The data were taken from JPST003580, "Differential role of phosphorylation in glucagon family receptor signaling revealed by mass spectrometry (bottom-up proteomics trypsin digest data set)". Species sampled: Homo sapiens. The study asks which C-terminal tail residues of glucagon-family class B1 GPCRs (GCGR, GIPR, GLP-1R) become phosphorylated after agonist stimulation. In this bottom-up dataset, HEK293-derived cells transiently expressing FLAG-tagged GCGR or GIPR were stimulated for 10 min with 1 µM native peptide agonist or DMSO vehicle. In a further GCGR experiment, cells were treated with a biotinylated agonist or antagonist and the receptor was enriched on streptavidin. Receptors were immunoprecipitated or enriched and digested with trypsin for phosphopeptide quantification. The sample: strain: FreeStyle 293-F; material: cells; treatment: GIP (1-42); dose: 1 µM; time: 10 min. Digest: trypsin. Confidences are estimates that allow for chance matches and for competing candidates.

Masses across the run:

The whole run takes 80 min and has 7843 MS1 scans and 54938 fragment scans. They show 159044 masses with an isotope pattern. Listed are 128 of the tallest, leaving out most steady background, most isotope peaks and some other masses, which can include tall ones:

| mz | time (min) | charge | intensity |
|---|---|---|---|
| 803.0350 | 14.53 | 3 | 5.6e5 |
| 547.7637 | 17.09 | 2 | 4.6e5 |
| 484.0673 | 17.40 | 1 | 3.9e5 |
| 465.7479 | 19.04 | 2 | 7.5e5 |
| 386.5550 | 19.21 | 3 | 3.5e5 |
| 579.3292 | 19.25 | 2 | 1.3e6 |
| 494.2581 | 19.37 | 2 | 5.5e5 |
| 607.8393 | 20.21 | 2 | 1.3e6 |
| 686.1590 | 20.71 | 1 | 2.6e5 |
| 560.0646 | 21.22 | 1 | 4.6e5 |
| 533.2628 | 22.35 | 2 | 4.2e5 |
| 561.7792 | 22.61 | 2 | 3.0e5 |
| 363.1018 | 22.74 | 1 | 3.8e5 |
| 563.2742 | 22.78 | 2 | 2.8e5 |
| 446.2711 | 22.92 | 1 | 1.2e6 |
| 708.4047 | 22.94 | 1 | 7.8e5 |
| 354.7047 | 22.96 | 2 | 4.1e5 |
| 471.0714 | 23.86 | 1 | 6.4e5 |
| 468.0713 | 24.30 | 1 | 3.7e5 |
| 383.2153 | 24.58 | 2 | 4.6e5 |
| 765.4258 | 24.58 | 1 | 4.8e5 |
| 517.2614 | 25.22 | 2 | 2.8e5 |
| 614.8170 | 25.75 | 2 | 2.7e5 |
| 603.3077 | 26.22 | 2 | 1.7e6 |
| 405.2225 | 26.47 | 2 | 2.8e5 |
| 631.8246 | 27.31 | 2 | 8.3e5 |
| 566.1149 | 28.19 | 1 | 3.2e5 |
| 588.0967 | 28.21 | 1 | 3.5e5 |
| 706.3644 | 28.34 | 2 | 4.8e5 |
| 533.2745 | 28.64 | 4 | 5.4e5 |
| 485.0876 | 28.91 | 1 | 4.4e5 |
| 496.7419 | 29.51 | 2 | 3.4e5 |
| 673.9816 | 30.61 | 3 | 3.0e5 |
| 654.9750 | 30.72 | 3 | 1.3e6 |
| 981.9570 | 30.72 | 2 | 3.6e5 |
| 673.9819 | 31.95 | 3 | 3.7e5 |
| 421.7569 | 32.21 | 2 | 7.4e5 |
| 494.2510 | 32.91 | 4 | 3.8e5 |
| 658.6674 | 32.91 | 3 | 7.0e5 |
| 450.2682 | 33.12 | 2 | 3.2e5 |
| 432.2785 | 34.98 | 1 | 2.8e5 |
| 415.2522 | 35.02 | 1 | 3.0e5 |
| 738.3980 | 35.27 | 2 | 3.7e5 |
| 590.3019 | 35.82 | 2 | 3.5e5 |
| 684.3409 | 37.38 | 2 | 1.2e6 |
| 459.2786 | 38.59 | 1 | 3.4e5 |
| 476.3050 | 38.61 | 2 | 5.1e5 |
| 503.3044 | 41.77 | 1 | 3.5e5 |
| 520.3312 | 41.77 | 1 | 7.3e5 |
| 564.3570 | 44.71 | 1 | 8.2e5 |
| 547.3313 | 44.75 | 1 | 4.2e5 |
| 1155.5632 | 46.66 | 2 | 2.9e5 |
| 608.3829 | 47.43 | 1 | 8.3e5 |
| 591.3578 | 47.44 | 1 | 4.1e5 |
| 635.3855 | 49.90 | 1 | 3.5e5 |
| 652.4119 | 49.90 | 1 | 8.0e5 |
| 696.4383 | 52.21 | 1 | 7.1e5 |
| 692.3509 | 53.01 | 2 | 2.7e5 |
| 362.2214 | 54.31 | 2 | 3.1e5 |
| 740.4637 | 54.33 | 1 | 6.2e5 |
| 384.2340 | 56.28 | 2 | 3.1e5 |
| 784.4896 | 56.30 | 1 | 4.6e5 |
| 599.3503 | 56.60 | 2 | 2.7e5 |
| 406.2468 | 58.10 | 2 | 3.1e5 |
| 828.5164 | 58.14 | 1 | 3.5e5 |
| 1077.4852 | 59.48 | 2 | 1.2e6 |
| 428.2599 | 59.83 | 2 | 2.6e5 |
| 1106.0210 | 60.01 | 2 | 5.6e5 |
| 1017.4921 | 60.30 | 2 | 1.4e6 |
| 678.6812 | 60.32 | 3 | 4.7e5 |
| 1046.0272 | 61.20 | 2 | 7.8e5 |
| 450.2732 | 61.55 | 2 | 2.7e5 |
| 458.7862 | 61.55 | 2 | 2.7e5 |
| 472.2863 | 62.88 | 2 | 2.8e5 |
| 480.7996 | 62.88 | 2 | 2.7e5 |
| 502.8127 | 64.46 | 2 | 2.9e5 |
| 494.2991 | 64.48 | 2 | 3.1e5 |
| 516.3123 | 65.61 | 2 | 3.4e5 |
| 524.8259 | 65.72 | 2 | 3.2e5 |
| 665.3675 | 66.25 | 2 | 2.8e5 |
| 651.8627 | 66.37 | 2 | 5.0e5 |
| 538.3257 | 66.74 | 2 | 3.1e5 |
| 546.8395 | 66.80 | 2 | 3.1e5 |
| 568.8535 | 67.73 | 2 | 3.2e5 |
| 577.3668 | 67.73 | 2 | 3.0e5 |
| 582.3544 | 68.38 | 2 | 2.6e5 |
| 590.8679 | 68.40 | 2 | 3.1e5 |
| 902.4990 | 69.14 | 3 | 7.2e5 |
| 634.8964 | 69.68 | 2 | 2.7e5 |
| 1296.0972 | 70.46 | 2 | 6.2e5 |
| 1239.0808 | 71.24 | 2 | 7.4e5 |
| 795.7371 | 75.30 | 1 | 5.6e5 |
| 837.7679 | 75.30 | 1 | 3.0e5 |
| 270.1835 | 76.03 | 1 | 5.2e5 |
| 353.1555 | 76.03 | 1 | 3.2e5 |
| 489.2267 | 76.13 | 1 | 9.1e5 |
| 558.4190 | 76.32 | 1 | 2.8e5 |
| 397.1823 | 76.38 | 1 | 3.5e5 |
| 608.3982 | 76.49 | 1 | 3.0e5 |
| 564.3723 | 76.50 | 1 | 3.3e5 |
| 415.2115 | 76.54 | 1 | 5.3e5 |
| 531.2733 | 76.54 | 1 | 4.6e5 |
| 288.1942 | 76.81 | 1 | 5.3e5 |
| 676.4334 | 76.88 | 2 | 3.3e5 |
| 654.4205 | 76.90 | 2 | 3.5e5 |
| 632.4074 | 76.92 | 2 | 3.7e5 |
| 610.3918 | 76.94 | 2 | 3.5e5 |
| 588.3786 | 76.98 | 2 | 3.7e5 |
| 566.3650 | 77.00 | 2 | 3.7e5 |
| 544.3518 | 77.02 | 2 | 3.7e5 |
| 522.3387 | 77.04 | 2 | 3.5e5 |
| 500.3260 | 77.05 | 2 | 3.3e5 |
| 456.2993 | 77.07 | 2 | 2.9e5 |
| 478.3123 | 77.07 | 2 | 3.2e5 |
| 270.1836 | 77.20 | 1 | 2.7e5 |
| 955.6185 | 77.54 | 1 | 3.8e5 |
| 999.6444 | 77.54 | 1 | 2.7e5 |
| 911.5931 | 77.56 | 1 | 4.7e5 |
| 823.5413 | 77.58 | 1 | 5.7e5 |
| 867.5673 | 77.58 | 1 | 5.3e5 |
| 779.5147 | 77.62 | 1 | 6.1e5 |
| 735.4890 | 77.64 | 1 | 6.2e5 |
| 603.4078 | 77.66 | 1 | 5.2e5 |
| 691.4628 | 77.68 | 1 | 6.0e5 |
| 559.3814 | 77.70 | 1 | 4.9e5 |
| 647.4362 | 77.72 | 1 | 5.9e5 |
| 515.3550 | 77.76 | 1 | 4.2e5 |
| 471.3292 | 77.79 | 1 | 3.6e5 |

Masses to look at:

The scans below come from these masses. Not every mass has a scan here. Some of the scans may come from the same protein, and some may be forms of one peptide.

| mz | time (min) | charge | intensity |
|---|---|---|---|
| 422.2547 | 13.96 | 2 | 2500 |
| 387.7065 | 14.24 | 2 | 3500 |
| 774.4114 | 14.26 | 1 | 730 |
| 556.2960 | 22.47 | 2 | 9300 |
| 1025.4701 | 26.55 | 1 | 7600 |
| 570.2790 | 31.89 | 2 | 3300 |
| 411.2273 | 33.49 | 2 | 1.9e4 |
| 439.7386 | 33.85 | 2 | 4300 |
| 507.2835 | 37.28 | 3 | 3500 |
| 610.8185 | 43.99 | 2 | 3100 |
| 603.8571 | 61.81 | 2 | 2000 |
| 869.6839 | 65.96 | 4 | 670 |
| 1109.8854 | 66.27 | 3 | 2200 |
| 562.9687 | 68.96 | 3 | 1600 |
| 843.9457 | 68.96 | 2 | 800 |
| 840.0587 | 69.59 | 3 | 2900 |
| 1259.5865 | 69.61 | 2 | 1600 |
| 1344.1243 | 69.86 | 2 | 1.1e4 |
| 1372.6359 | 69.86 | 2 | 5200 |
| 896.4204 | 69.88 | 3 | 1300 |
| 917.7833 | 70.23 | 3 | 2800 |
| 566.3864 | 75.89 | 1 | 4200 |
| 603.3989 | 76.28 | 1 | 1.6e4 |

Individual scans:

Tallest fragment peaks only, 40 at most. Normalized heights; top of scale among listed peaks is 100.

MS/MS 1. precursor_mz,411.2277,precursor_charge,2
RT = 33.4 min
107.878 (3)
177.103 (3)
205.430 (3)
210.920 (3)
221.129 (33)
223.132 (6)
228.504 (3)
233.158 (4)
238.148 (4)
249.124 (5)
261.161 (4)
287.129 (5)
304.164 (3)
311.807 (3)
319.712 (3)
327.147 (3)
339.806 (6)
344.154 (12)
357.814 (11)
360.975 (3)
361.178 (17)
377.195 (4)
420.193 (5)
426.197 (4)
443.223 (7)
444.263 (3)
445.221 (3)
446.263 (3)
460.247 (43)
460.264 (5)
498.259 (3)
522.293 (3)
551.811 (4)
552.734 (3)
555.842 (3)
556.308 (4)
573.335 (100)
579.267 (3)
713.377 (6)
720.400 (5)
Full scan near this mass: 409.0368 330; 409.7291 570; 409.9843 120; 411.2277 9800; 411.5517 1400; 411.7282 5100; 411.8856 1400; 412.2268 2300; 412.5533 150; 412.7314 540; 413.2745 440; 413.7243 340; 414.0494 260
Candidates, best first:
#1 TFLVGER: very high, 99%
Explained peaks:
107.878 (3) (?)
177.103 (3) (?)
205.430 (3) (?)
210.920 (3) (?)
221.129 (33) (a_2)
223.132 (6) (?)
228.504 (3) (?)
233.158 (4) (?)
238.148 (4) (?)
249.124 (5) (b_2)
261.161 (4) (internal FL)
287.129 (5) (?)
304.164 (3) (y_2)
311.807 (3) (?)
319.712 (3) (?)
327.147 (3) (?)
339.806 (6) (?)
344.154 (12) (y_3-NH3)
357.814 (11) (?)
360.975 (3) (?)
361.178 (17) (y_3)
377.195 (4) (?)
420.193 (5) (?)
426.197 (4) (?)
443.223 (7) (y_4-NH3)
444.263 (3) (?)
445.221 (3) (?)
446.263 (3) (?)
460.247 (43) (y_4)
460.264 (5) (?)
498.259 (3) (?)
522.293 (3) (?)
551.811 (4) (?)
552.734 (3) (?)
555.842 (3) (?)
556.308 (4) (y_5-NH3)
573.335 (100) (y_5)
579.267 (3) (?)
713.377 (6) (?)
720.400 (5) (y_6)

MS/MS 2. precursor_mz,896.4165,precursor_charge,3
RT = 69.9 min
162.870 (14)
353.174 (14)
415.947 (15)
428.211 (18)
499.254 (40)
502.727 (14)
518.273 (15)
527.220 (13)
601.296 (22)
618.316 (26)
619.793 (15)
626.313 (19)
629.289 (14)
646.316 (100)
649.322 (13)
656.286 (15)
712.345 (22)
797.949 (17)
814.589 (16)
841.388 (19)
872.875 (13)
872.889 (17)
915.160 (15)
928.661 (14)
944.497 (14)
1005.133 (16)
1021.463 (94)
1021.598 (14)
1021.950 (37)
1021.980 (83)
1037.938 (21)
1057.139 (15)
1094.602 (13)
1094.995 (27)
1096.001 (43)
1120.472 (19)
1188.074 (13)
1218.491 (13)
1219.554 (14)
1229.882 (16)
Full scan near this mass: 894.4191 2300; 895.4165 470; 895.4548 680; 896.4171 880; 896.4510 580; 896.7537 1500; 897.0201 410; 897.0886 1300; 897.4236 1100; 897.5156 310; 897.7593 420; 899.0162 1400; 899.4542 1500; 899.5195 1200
Candidates, best first:
#1 GQELAFPLSPDWQVDYESYTWR: high, 90%
Explained peaks:
162.870 (14) (?)
353.174 (14) (?)
415.947 (15) (?)
428.211 (18) (b_4)
499.254 (40) (b_5)
502.727 (14) (y_7²⁺)
518.273 (15) (?)
527.220 (13) (?)
601.296 (22) (?)
618.316 (26) (?)
619.793 (15) (?)
626.313 (19) (?)
629.289 (14) (b_6-NH3)
646.316 (100) (b_6)
649.322 (13) (?)
656.286 (15) (?)
712.345 (22) (y_5)
797.949 (17) (?)
814.589 (16) (?)
841.388 (19) (y_6)
872.875 (13) (?)
872.889 (17) (y_13²⁺)
915.160 (15) (?)
928.661 (14) (?)
944.497 (14) (?)
1005.133 (16) (?)
1021.463 (94) (y_16²⁺)
1021.598 (14) (?)
1021.950 (37) (?)
1021.980 (83) (?)
1037.938 (21) (?)
1057.139 (15) (?)
1094.602 (13) (?)
1094.995 (27) (y_17²⁺)
1096.001 (43) (?)
1120.472 (19) (?)
1188.074 (13) (?)
1218.491 (13) (?)
1219.554 (14) (?)
1229.882 (16) (?)

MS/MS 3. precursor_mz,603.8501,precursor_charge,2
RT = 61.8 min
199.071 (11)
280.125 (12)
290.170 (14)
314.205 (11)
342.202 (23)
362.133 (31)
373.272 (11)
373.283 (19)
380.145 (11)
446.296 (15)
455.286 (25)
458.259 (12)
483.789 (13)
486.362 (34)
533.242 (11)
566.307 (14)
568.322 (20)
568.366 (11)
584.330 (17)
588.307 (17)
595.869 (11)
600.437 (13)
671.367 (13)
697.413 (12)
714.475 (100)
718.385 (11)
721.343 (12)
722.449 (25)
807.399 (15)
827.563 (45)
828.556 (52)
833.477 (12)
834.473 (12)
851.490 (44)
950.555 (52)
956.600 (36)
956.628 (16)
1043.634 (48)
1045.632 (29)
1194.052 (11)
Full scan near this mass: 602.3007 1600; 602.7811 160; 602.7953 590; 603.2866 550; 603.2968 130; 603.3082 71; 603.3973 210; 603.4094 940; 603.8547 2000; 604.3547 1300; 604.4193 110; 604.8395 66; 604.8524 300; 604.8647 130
Candidates, best first:
#1 YSEIDIILLK: very high, 99%
Explained peaks:
199.071 (11) (?)
280.125 (12) (?)
290.170 (14) (?)
314.205 (11) (?)
342.202 (23) (internal IDI)
362.133 (31) (b_3-H2O)
373.272 (11) (?)
373.283 (19) (y_3)
380.145 (11) (b_3)
446.296 (15) (?)
455.286 (25) (internal IDII)
458.259 (12) (?)
483.789 (13) (?)
486.362 (34) (y_4)
533.242 (11) (?)
566.307 (14) (?)
568.322 (20) (?)
568.366 (11) (?)
584.330 (17) (?)
588.307 (17) (?)
595.869 (11) (?)
600.437 (13) (?)
671.367 (13) (?)
697.413 (12) (?)
714.475 (100) (y_6)
718.385 (11) (?)
721.343 (12) (b_6)
722.449 (25) (?)
807.399 (15) (?)
827.563 (45) (y_7)
828.556 (52) (?)
833.477 (12) (?)
834.473 (12) (?)
851.490 (44) (?)
950.555 (52) (?)
956.600 (36) (y_8)
956.628 (16) (?)
1043.634 (48) (y_9)
1045.632 (29) (?)
1194.052 (11) (?)

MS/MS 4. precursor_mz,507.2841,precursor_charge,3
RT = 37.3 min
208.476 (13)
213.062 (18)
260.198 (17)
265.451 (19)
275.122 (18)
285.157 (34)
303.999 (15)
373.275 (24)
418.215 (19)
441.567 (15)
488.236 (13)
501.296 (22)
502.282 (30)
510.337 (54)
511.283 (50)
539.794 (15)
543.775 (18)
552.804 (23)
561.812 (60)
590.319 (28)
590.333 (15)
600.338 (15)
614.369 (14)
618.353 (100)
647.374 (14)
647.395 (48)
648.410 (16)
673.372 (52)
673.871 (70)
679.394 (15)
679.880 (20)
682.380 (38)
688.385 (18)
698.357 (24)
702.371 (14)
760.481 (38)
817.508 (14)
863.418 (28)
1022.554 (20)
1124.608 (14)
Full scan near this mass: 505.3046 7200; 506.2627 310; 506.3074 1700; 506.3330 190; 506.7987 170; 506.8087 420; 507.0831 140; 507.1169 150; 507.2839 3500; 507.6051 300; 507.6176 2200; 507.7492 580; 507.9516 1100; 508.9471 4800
Candidates, best first:
#1 (+57.02)-VQLTTC(+57.02)IHHIIK: high, 90%
Explained peaks:
208.476 (13) (?)
213.062 (18) (?)
260.198 (17) (y_2)
265.451 (19) (?)
275.122 (18) (?)
285.157 (34) (b_2)
303.999 (15) (?)
373.275 (24) (y_3)
418.215 (19) (?)
441.567 (15) (?)
488.236 (13) (?)
501.296 (22) (internal IHHI)
502.282 (30) (y_8-H2O²⁺)
510.337 (54) (y_4)
511.283 (50) (y_8²⁺)
539.794 (15) (?)
543.775 (18) (?)
552.804 (23) (y_9-H2O²⁺)
561.812 (60) (y_9²⁺)
590.319 (28) (?)
590.333 (15) (?)
600.338 (15) (b_5)
614.369 (14) (?)
618.353 (100) (y_10²⁺)
647.374 (14) (?)
647.395 (48) (y_5)
648.410 (16) (?)
673.372 (52) (y_11-H2O²⁺)
673.871 (70) (y_11-NH3²⁺)
679.394 (15) (?)
679.880 (20) (?)
682.380 (38) (y_11²⁺)
688.385 (18) (?)
698.357 (24) (?)
702.371 (14) (?)
760.481 (38) (y_6)
817.508 (14) (?)
863.418 (28) (?)
1022.554 (20) (?)
1124.608 (14) (?)

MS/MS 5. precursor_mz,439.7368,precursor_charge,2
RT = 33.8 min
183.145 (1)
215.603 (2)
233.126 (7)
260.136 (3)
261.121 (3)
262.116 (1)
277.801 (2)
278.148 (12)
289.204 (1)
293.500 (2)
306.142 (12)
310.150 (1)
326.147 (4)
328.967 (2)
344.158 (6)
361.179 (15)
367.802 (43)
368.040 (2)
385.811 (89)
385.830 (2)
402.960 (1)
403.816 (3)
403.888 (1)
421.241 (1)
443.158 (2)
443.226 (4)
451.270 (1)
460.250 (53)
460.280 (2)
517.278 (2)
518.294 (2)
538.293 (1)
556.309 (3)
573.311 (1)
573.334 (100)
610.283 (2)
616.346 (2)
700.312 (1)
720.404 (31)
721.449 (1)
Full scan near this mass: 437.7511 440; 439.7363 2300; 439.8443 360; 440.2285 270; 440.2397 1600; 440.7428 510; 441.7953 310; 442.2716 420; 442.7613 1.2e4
Compared with scan 1, this peptide measures about 57.02 Da heavier. Shared peaks include that scan's y_3, y_4, y_5 and y_6. Shifted by that mass: scan 1's b_2 to 306.142.
Candidates, best first:
#1 (+57.02)-TFLVGER: moderate, 80%
#2 anything else: very low, 20%
Explained peaks:
183.145 (1) (?)
215.603 (2) (?)
233.126 (7) (?)
260.136 (3) (?)
261.121 (3) (?)
262.116 (1) (?)
277.801 (2) (?)
278.148 (12) (a_2)
289.204 (1) (?)
293.500 (2) (?)
306.142 (12) (b_2)
310.150 (1) (?)
326.147 (4) (?)
328.967 (2) (?)
344.158 (6) (y_3-NH3)
361.179 (15) (y_3)
367.802 (43) (?)
368.040 (2) (?)
385.811 (89) (?)
385.830 (2) (?)
402.960 (1) (?)
403.816 (3) (?)
403.888 (1) (?)
421.241 (1) (?)
443.158 (2) (?)
443.226 (4) (y_4-NH3)
451.270 (1) (?)
460.250 (53) (y_4)
460.280 (2) (?)
517.278 (2) (?)
518.294 (2) (b_4)
538.293 (1) (?)
556.309 (3) (y_5-NH3)
573.311 (1) (?)
573.334 (100) (y_5)
610.283 (2) (?)
616.346 (2) (?)
700.312 (1) (?)
720.404 (31) (y_6)
721.449 (1) (?)

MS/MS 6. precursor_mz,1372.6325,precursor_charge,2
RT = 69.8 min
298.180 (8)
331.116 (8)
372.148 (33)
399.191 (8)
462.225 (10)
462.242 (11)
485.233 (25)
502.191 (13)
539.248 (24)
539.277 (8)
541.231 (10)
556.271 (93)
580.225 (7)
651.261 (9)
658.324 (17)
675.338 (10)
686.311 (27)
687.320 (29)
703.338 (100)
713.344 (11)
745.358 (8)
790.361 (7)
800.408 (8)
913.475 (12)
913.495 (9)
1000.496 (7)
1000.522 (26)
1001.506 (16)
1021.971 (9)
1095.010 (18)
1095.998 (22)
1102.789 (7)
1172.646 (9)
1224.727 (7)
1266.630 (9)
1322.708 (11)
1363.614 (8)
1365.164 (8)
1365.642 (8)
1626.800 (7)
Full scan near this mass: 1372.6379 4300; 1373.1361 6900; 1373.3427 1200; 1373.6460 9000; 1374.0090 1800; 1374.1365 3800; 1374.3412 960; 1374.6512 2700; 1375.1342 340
Candidates, best first:
#1 (+57.02)-GQELAFPLSPDWQVDYESYTWR: low, 40%
#2 anything else: low, 60%
Explained peaks:
298.180 (8) (?)
331.116 (8) (?)
372.148 (33) (b_3)
399.191 (8) (?)
462.225 (10) (?)
462.242 (11) (y_3)
485.233 (25) (b_4)
502.191 (13) (?)
539.248 (24) (b_5-NH3)
539.277 (8) (?)
541.231 (10) (?)
556.271 (93) (b_5)
580.225 (7) (?)
651.261 (9) (?)
658.324 (17) (?)
675.338 (10) (?)
686.311 (27) (b_6-NH3)
687.320 (29) (?)
703.338 (100) (b_6)
713.344 (11) (?)
745.358 (8) (?)
790.361 (7) (?)
800.408 (8) (b_7)
913.475 (12) (b_8)
913.495 (9) (?)
1000.496 (7) (?)
1000.522 (26) (b_9)
1001.506 (16) (?)
1021.971 (9) (?)
1095.010 (18) (y_17²⁺)
1095.998 (22) (?)
1102.789 (7) (?)
1172.646 (9) (?)
1224.727 (7) (?)
1266.630 (9) (?)
1322.708 (11) (?)
1363.614 (8) (precursor-H2O²⁺)
1365.164 (8) (?)
1365.642 (8) (?)
1626.800 (7) (?)

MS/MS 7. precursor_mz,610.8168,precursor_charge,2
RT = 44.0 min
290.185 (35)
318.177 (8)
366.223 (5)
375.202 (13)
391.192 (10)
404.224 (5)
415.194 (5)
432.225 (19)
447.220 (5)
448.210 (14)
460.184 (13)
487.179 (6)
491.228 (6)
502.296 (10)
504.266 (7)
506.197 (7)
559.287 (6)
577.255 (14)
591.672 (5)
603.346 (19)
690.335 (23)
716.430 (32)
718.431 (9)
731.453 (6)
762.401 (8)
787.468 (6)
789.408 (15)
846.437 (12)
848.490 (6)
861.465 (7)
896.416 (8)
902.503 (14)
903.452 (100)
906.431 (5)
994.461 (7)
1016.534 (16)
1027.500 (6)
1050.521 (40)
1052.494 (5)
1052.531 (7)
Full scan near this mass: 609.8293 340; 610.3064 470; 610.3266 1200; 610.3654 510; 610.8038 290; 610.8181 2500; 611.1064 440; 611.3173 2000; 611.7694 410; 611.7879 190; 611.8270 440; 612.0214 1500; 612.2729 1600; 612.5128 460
Candidates, best first:
#1 (+57.02)-IFGGVLESDAR: high, 90%
Explained peaks:
290.185 (35) (a_2)
318.177 (8) (b_2)
366.223 (5) (?)
375.202 (13) (b_3)
391.192 (10) (?)
404.224 (5) (?)
415.194 (5) (?)
432.225 (19) (b_4)
447.220 (5) (?)
448.210 (14) (y_4)
460.184 (13) (?)
487.179 (6) (?)
491.228 (6) (?)
502.296 (10) (?)
504.266 (7) (?)
506.197 (7) (?)
559.287 (6) (?)
577.255 (14) (y_5)
591.672 (5) (?)
603.346 (19) (?)
690.335 (23) (y_6)
716.430 (32) (?)
718.431 (9) (?)
731.453 (6) (?)
762.401 (8) (?)
787.468 (6) (?)
789.408 (15) (y_7)
846.437 (12) (y_8)
848.490 (6) (?)
861.465 (7) (?)
896.416 (8) (?)
902.503 (14) (?)
903.452 (100) (y_9)
906.431 (5) (?)
994.461 (7) (?)
1016.534 (16) (?)
1027.500 (6) (?)
1050.521 (40) (y_10)
1052.494 (5) (?)
1052.531 (7) (?)

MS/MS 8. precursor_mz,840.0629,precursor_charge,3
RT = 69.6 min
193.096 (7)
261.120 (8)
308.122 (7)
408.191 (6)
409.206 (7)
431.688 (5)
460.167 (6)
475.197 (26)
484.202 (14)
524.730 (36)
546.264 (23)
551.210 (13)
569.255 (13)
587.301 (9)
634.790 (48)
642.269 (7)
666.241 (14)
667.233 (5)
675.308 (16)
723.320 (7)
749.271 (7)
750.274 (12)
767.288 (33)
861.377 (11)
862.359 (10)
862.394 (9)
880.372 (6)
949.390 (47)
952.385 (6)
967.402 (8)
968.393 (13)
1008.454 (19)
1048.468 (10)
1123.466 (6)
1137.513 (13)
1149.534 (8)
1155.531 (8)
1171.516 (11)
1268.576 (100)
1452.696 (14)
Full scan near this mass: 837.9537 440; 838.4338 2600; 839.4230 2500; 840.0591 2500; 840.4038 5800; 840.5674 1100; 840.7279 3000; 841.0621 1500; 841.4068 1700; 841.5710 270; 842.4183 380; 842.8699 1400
Candidates, best first:
#1 (+57.02)-YSNEDTLSVALPYFWEHFDK: high, 90%
Explained peaks:
193.096 (7) (a_1)
261.120 (8) (?)
308.122 (7) (b_2)
408.191 (6) (internal PYF)
409.206 (7) (y_3)
431.688 (5) (?)
460.167 (6) (internal NEDT)
475.197 (26) (?)
484.202 (14) (?)
524.730 (36) (?)
546.264 (23) (y_4)
551.210 (13) (b_4)
569.255 (13) (?)
587.301 (9) (?)
634.790 (48) (y_9²⁺)
642.269 (7) (?)
666.241 (14) (b_5)
667.233 (5) (?)
675.308 (16) (y_5)
723.320 (7) (?)
749.271 (7) (b_6-H2O)
750.274 (12) (?)
767.288 (33) (b_6)
861.377 (11) (y_6)
862.359 (10) (b_7-H2O)
862.394 (9) (?)
880.372 (6) (b_7)
949.390 (47) (b_8-H2O)
952.385 (6) (?)
967.402 (8) (b_8)
968.393 (13) (?)
1008.454 (19) (y_7)
1048.468 (10) (b_9-H2O)
1123.466 (6) (?)
1137.513 (13) (b_10)
1149.534 (8) (y_19²⁺)
1155.531 (8) (?)
1171.516 (11) (y_8)
1268.576 (100) (y_9)
1452.696 (14) (y_11)

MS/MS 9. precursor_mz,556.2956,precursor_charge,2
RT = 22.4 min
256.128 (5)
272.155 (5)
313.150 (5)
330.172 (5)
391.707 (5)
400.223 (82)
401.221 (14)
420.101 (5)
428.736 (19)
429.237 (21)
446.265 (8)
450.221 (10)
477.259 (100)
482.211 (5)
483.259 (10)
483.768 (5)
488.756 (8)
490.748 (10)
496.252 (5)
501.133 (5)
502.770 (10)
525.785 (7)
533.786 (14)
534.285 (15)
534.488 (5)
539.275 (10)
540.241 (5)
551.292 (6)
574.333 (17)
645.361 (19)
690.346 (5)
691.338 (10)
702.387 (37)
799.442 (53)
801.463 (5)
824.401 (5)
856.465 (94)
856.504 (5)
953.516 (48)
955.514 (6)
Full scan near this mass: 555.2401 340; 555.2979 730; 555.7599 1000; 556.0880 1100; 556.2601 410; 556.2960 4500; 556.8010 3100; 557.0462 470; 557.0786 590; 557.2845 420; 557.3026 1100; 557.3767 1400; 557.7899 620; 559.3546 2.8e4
Candidates, best first:
#1 (+57.02)-TPGPGAQSALR: moderate, 80%
#2 anything else: very low, 20%
Explained peaks:
256.128 (5) (b_2)
272.155 (5) (?)
313.150 (5) (b_3)
330.172 (5) (?)
391.707 (5) (y_8-NH3²⁺)
400.223 (82) (y_8²⁺)
401.221 (14) (?)
420.101 (5) (?)
428.736 (19) (y_9²⁺)
429.237 (21) (y_4-NH3)
446.265 (8) (y_4)
450.221 (10) (?)
477.259 (100) (y_10²⁺)
482.211 (5) (?)
483.259 (10) (?)
483.768 (5) (?)
488.756 (8) (?)
490.748 (10) (?)
496.252 (5) (?)
501.133 (5) (?)
502.770 (10) (?)
525.785 (7) (?)
533.786 (14) (?)
534.285 (15) (?)
534.488 (5) (?)
539.275 (10) (?)
540.241 (5) (?)
551.292 (6) (?)
574.333 (17) (y_5)
645.361 (19) (y_6)
690.346 (5) (?)
691.338 (10) (?)
702.387 (37) (y_7)
799.442 (53) (y_8)
801.463 (5) (?)
824.401 (5) (b_9)
856.465 (94) (y_9)
856.504 (5) (?)
953.516 (48) (y_10)
955.514 (6) (?)

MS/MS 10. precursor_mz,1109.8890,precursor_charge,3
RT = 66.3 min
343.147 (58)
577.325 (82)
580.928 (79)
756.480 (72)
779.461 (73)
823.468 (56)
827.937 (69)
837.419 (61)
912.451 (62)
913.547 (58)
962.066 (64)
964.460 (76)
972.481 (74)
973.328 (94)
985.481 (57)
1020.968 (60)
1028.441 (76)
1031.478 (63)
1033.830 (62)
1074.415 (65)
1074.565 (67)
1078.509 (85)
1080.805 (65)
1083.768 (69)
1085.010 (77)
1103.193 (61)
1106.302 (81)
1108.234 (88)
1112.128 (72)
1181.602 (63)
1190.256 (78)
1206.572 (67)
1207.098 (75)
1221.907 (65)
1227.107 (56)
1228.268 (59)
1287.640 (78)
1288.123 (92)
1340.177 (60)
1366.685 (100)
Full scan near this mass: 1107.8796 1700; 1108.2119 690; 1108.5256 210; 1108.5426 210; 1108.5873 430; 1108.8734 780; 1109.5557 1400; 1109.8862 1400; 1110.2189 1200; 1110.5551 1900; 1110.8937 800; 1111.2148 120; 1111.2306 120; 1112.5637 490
Candidates, best first:
#1 VQQLQGVYSLQEQHFWTLC(+57.02)SDVYVGTLK as its M+1 isotope: very low, 30%
#2 PDPSHRAPTLVWRPGGELWIEPM(+15.99)GTARER: very low, 10%
#3 VQQLQGVYSLQEQ(+0.98)HFWTLC(+57.02)SDVYVGTLK: very low, 5%
#4 VQQLQGVYSLQ(+0.98)EQHFWTLC(+57.02)SDVYVGTLK: very low, 5%
#5 anything else: low, 50%
Explained peaks for the leading candidate:
343.147 (58) (?)
577.325 (82) (?)
580.928 (79) (?)
756.480 (72) (?)
779.461 (73) (y_7)
823.468 (56) (?)
827.937 (69) (?)
837.419 (61) (?)
912.451 (62) (?)
913.547 (58) (?)
962.066 (64) (?)
964.460 (76) (?)
972.481 (74) (?)
973.328 (94) (?)
985.481 (57) (?)
1020.968 (60) (?)
1028.441 (76) (?)
1031.478 (63) (?)
1033.830 (62) (?)
1074.415 (65) (?)
1074.565 (67) (?)
1078.509 (85) (?)
1080.805 (65) (?)
1083.768 (69) (?)
1085.010 (77) (?)
1103.193 (61) (?)
1106.302 (81) (?)
1108.234 (88) (?)
1112.128 (72) (?)
1181.602 (63) (?)
1190.256 (78) (?)
1206.572 (67) (?)
1207.098 (75) (?)
1221.907 (65) (?)
1227.107 (56) (?)
1228.268 (59) (?)
1287.640 (78) (y_21²⁺)
1288.123 (92) (?)
1340.177 (60) (?)
1366.685 (100) (?)

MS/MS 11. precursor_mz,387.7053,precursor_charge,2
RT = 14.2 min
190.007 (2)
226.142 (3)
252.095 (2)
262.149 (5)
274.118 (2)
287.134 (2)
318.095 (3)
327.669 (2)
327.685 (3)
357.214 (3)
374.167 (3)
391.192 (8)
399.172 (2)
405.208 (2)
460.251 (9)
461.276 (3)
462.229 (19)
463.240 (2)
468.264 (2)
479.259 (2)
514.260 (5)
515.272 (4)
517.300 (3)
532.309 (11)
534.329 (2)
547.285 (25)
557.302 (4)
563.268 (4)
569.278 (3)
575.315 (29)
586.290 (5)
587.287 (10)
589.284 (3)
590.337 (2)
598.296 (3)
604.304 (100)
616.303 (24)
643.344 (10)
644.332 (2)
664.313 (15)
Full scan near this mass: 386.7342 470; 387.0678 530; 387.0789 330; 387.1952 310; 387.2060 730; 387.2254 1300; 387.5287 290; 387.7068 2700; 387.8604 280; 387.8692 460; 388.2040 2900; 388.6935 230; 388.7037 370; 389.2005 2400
Candidates, best first:
#1 (+57.02)-IGSGVER: high, 85%
#2 anything else: very low, 15%
Explained peaks:
190.007 (2) (?)
226.142 (3) (?)
252.095 (2) (?)
262.149 (5) (?)
274.118 (2) (?)
287.134 (2) (y_2-NH3)
318.095 (3) (?)
327.669 (2) (?)
327.685 (3) (?)
357.214 (3) (?)
374.167 (3) (?)
391.192 (8) (?)
399.172 (2) (?)
405.208 (2) (?)
460.251 (9) (y_4)
461.276 (3) (?)
462.229 (19) (?)
463.240 (2) (?)
468.264 (2) (?)
479.259 (2) (?)
514.260 (5) (?)
515.272 (4) (?)
517.300 (3) (?)
532.309 (11) (?)
534.329 (2) (?)
547.285 (25) (y_5)
557.302 (4) (?)
563.268 (4) (?)
569.278 (3) (?)
575.315 (29) (?)
586.290 (5) (y_6-H2O)
587.287 (10) (y_6-NH3)
589.284 (3) (?)
590.337 (2) (?)
598.296 (3) (?)
604.304 (100) (y_6)
616.303 (24) (?)
643.344 (10) (?)
644.332 (2) (?)
664.313 (15) (?)

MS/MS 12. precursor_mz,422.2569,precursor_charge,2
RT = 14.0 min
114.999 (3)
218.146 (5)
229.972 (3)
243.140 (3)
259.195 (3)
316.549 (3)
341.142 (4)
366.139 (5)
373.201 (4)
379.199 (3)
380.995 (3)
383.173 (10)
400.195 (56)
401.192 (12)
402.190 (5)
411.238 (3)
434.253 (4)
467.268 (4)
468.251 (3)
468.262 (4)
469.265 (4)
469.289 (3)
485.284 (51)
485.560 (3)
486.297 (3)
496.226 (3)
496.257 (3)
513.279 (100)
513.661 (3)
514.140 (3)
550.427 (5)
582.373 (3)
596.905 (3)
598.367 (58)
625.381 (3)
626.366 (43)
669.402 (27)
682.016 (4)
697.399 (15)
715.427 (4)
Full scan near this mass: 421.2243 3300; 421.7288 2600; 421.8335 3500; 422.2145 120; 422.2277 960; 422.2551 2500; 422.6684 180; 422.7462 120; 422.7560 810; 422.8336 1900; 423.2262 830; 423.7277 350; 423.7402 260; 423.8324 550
Candidates, best first:
#1 (+57.02)-RGEIIAK: very low, 25%
#2 RGE(+57.02)IIAK: very low, 5%
#3 anything else: moderate, 70%
These differ only in where the modification sits.
Explained peaks for the leading candidate:
114.999 (3) (?)
218.146 (5) (?)
229.972 (3) (?)
243.140 (3) (?)
259.195 (3) (?)
316.549 (3) (?)
341.142 (4) (?)
366.139 (5) (?)
373.201 (4) (?)
379.199 (3) (?)
380.995 (3) (?)
383.173 (10) (b_3-NH3)
400.195 (56) (b_3)
401.192 (12) (?)
402.190 (5) (?)
411.238 (3) (?)
434.253 (4) (?)
467.268 (4) (?)
468.251 (3) (?)
468.262 (4) (?)
469.265 (4) (?)
469.289 (3) (?)
485.284 (51) (a_4)
485.560 (3) (?)
486.297 (3) (?)
496.226 (3) (?)
496.257 (3) (b_4-NH3)
513.279 (100) (b_4)
513.661 (3) (?)
514.140 (3) (?)
550.427 (5) (?)
582.373 (3) (?)
596.905 (3) (?)
598.367 (58) (a_5)
625.381 (3) (?)
626.366 (43) (b_5)
669.402 (27) (a_6)
682.016 (4) (?)
697.399 (15) (b_6)
715.427 (4) (?)

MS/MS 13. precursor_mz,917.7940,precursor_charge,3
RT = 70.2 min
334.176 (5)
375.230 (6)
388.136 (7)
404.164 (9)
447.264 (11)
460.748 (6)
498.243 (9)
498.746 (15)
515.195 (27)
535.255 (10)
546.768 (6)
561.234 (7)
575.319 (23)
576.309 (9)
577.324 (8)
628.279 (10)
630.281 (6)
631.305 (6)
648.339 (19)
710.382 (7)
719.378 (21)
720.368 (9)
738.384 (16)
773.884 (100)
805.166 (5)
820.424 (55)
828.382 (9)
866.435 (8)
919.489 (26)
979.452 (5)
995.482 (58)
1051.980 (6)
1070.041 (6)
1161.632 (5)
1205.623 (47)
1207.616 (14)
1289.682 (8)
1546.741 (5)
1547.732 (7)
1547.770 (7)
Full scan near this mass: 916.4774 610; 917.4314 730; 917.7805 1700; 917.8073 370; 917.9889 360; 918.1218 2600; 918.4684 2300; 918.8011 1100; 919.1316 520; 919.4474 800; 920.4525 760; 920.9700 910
Candidates, best first:
#1 (+57.02)-YLLQYQEPIPC(+57.02)EQLVTALC(+57.02)DIK: moderate, 75%
#2 anything else: very low, 25%
Explained peaks:
334.176 (5) (b_2)
375.230 (6) (y_3)
388.136 (7) (?)
404.164 (9) (?)
447.264 (11) (b_3)
460.748 (6) (?)
498.243 (9) (?)
498.746 (15) (?)
515.195 (27) (internal PC(+57.02)EQ)
535.255 (10) (y_4)
546.768 (6) (?)
561.234 (7) (?)
575.319 (23) (b_4)
576.309 (9) (?)
577.324 (8) (?)
628.279 (10) (internal PC(+57.02)EQL)
630.281 (6) (?)
631.305 (6) (y_5-NH3)
648.339 (19) (y_5)
710.382 (7) (?)
719.378 (21) (y_6)
720.368 (9) (b_5-H2O)
738.384 (16) (b_5)
773.884 (100) (y_13²⁺)
805.166 (5) (?)
820.424 (55) (y_7)
828.382 (9) (?)
866.435 (8) (b_6)
919.489 (26) (y_8)
979.452 (5) (?)
995.482 (58) (b_7)
1051.980 (6) (?)
1070.041 (6) (?)
1161.632 (5) (?)
1205.623 (47) (b_9)
1207.616 (14) (?)
1289.682 (8) (y_11)
1546.741 (5) (y_13)
1547.732 (7) (y_13 isotope)
1547.770 (7) (?)

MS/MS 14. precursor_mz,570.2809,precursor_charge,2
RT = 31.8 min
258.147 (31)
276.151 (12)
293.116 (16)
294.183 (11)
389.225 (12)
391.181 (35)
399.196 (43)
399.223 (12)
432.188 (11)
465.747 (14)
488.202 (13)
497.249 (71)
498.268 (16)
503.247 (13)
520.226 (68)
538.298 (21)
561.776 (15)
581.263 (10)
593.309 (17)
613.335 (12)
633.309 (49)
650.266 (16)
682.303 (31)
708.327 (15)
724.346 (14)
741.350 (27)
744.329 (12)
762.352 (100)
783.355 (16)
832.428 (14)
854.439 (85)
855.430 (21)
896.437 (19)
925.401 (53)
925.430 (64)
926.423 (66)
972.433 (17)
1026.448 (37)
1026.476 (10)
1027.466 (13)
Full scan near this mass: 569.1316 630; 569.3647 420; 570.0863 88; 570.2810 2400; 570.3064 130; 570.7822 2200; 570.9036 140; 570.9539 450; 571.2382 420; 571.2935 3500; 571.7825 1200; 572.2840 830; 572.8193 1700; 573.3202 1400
Candidates, best first:
#1 LTYEIEDEK: very high, 99%
Explained peaks:
258.147 (31) (y_2-H2O)
276.151 (12) (y_2)
293.116 (16) (?)
294.183 (11) (?)
389.225 (12) (?)
391.181 (35) (y_3)
399.196 (43) (?)
399.223 (12) (?)
432.188 (11) (?)
465.747 (14) (?)
488.202 (13) (?)
497.249 (71) (?)
498.268 (16) (?)
503.247 (13) (?)
520.226 (68) (y_4)
538.298 (21) (?)
561.776 (15) (?)
581.263 (10) (?)
593.309 (17) (?)
613.335 (12) (?)
633.309 (49) (y_5)
650.266 (16) (?)
682.303 (31) (?)
708.327 (15) (?)
724.346 (14) (?)
741.350 (27) (?)
744.329 (12) (y_6-H2O)
762.352 (100) (y_6)
783.355 (16) (?)
832.428 (14) (?)
854.439 (85) (?)
855.430 (21) (?)
896.437 (19) (?)
925.401 (53) (y_7)
925.430 (64) (?)
926.423 (66) (?)
972.433 (17) (?)
1026.448 (37) (?)
1026.476 (10) (y_8)
1027.466 (13) (?)

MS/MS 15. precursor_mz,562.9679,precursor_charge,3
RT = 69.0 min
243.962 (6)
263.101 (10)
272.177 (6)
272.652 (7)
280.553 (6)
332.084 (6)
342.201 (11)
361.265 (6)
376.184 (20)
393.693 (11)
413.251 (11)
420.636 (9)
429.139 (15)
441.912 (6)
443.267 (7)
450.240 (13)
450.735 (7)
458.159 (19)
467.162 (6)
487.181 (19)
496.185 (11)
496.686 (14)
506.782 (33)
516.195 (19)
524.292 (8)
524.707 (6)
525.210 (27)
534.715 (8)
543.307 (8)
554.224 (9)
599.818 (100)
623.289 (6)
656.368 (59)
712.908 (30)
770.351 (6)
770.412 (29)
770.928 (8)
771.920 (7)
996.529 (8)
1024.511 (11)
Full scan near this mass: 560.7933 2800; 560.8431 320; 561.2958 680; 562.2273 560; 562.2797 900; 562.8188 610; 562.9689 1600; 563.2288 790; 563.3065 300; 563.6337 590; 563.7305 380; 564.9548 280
Candidates, best first:
#1 FDLLWLIQDRPDR: very high, 99%
Explained peaks:
243.962 (6) (?)
263.101 (10) (b_2)
272.177 (6) (?)
272.652 (7) (?)
280.553 (6) (?)
332.084 (6) (?)
342.201 (11) (internal DLL)
361.265 (6) (?)
376.184 (20) (b_3)
393.693 (11) (y_6²⁺)
413.251 (11) (internal LLW)
420.636 (9) (?)
429.139 (15) (?)
441.912 (6) (?)
443.267 (7) (?)
450.240 (13) (y_7²⁺)
450.735 (7) (?)
458.159 (19) (?)
467.162 (6) (?)
487.181 (19) (?)
496.185 (11) (?)
496.686 (14) (?)
506.782 (33) (y_8²⁺)
516.195 (19) (?)
524.292 (8) (?)
524.707 (6) (?)
525.210 (27) (?)
534.715 (8) (?)
543.307 (8) (y_4)
554.224 (9) (?)
599.818 (100) (y_9²⁺)
623.289 (6) (?)
656.368 (59) (y_10²⁺)
712.908 (30) (y_11²⁺)
770.351 (6) (?)
770.412 (29) (y_12²⁺)
770.928 (8) (?)
771.920 (7) (?)
996.529 (8) (?)
1024.511 (11) (?)

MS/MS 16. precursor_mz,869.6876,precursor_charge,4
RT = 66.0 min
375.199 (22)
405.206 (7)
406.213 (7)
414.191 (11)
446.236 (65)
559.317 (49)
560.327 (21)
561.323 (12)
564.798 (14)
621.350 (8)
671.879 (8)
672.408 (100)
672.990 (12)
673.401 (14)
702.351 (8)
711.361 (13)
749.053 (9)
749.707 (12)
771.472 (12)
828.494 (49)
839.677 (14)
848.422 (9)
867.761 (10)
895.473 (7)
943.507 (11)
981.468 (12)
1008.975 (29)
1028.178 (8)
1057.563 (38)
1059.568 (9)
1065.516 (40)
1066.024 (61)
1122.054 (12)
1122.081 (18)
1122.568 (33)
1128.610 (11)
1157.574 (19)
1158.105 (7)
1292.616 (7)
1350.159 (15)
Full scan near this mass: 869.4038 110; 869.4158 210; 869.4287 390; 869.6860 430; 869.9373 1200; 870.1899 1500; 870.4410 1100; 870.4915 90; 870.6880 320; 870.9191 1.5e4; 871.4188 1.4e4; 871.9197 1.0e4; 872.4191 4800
Candidates, best first:
#1 LYQVEYAMEAIGH(+57.02)AGTC(+57.02)LGILANDGVLLAAER: very low, 15%
#2 LYQVEYAM(+57.02)EAIGHAGTC(+57.02)LGILANDGVLLAAER: very low, 10%
#3 anything else: moderate, 75%
These differ only in where the modification sits.
Explained peaks for the leading candidate:
375.199 (22) (y_3)
405.206 (7) (b_3)
406.213 (7) (?)
414.191 (11) (?)
446.236 (65) (y_4)
559.317 (49) (y_5)
560.327 (21) (?)
561.323 (12) (?)
564.798 (14) (y_11²⁺)
621.350 (8) (y_12²⁺)
671.879 (8) (?)
672.408 (100) (y_6)
672.990 (12) (?)
673.401 (14) (?)
702.351 (8) (?)
711.361 (13) (?)
749.053 (9) (?)
749.707 (12) (?)
771.472 (12) (y_7)
828.494 (49) (y_8)
839.677 (14) (?)
848.422 (9) (?)
867.761 (10) (?)
895.473 (7) (?)
943.507 (11) (y_9)
981.468 (12) (?)
1008.975 (29) (?)
1028.178 (8) (?)
1057.563 (38) (y_10)
1059.568 (9) (?)
1065.516 (40) (?)
1066.024 (61) (?)
1122.054 (12) (?)
1122.081 (18) (?)
1122.568 (33) (?)
1128.610 (11) (y_11)
1157.574 (19) (?)
1158.105 (7) (?)
1292.616 (7) (?)
1350.159 (15) (?)

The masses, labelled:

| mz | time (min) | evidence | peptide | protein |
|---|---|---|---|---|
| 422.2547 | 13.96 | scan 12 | (+57.02)-RGEIIAK (only a guess) | HNRNPM, if the peptide is right |
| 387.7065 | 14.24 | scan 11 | (+57.02)-IGSGVER | HNRNPM |
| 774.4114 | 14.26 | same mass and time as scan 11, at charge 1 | (+57.02)-IGSGVER | HNRNPM |
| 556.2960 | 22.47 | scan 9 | (+57.02)-TPGPGAQSALR (uncertain) | RPS14, if the peptide is right |
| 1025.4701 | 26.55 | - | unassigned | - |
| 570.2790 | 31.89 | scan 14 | LTYEIEDEK | DSP |
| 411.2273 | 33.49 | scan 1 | TFLVGER | EEF1G |
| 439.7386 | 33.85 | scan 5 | (+57.02)-TFLVGER (uncertain) | EEF1G, if the peptide is right |
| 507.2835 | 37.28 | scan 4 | (+57.02)-VQLTTC(+57.02)IHHIIK | IPO7 |
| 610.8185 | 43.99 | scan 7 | (+57.02)-IFGGVLESDAR | HAX1 |
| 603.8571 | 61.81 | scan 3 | YSEIDIILLK | TNPO2 |
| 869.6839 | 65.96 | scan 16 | LYQVEYAMEAIGH(+57.02)AGTC(+57.02)LGILANDGVLLAAER (only a guess) | PSMA4, if the peptide is right |
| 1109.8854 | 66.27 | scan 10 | VQQLQGVYSLQEQHFWTLC(+57.02)SDVYVGTLK as its M+1 isotope (only a guess) | SLC30A7, if the peptide is right |
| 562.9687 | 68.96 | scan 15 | FDLLWLIQDRPDR | MCM7 |
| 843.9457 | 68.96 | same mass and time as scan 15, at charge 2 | FDLLWLIQDRPDR | MCM7 |
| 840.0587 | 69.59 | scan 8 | (+57.02)-YSNEDTLSVALPYFWEHFDK | EEF1G |
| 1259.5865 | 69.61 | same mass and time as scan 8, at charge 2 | (+57.02)-YSNEDTLSVALPYFWEHFDK | EEF1G |
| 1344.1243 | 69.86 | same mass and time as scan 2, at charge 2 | GQELAFPLSPDWQVDYESYTWR | EEF1G |
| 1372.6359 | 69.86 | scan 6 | (+57.02)-GQELAFPLSPDWQVDYESYTWR (only a guess) | EEF1G, if the peptide is right |
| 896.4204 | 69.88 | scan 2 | GQELAFPLSPDWQVDYESYTWR | EEF1G |
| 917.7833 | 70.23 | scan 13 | (+57.02)-YLLQYQEPIPC(+57.02)EQLVTALC(+57.02)DIK (uncertain) | PSMA4, if the peptide is right |
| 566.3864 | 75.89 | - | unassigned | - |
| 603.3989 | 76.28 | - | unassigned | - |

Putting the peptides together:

- Scans 1, 2 and 8: 3 peptides of Elongation factor 1-gamma (EEF1G, P26641). These scans cover residues 150-156, 297-316 and 379-400 of its 437 residues. Scans 5 and 6 may belong here too.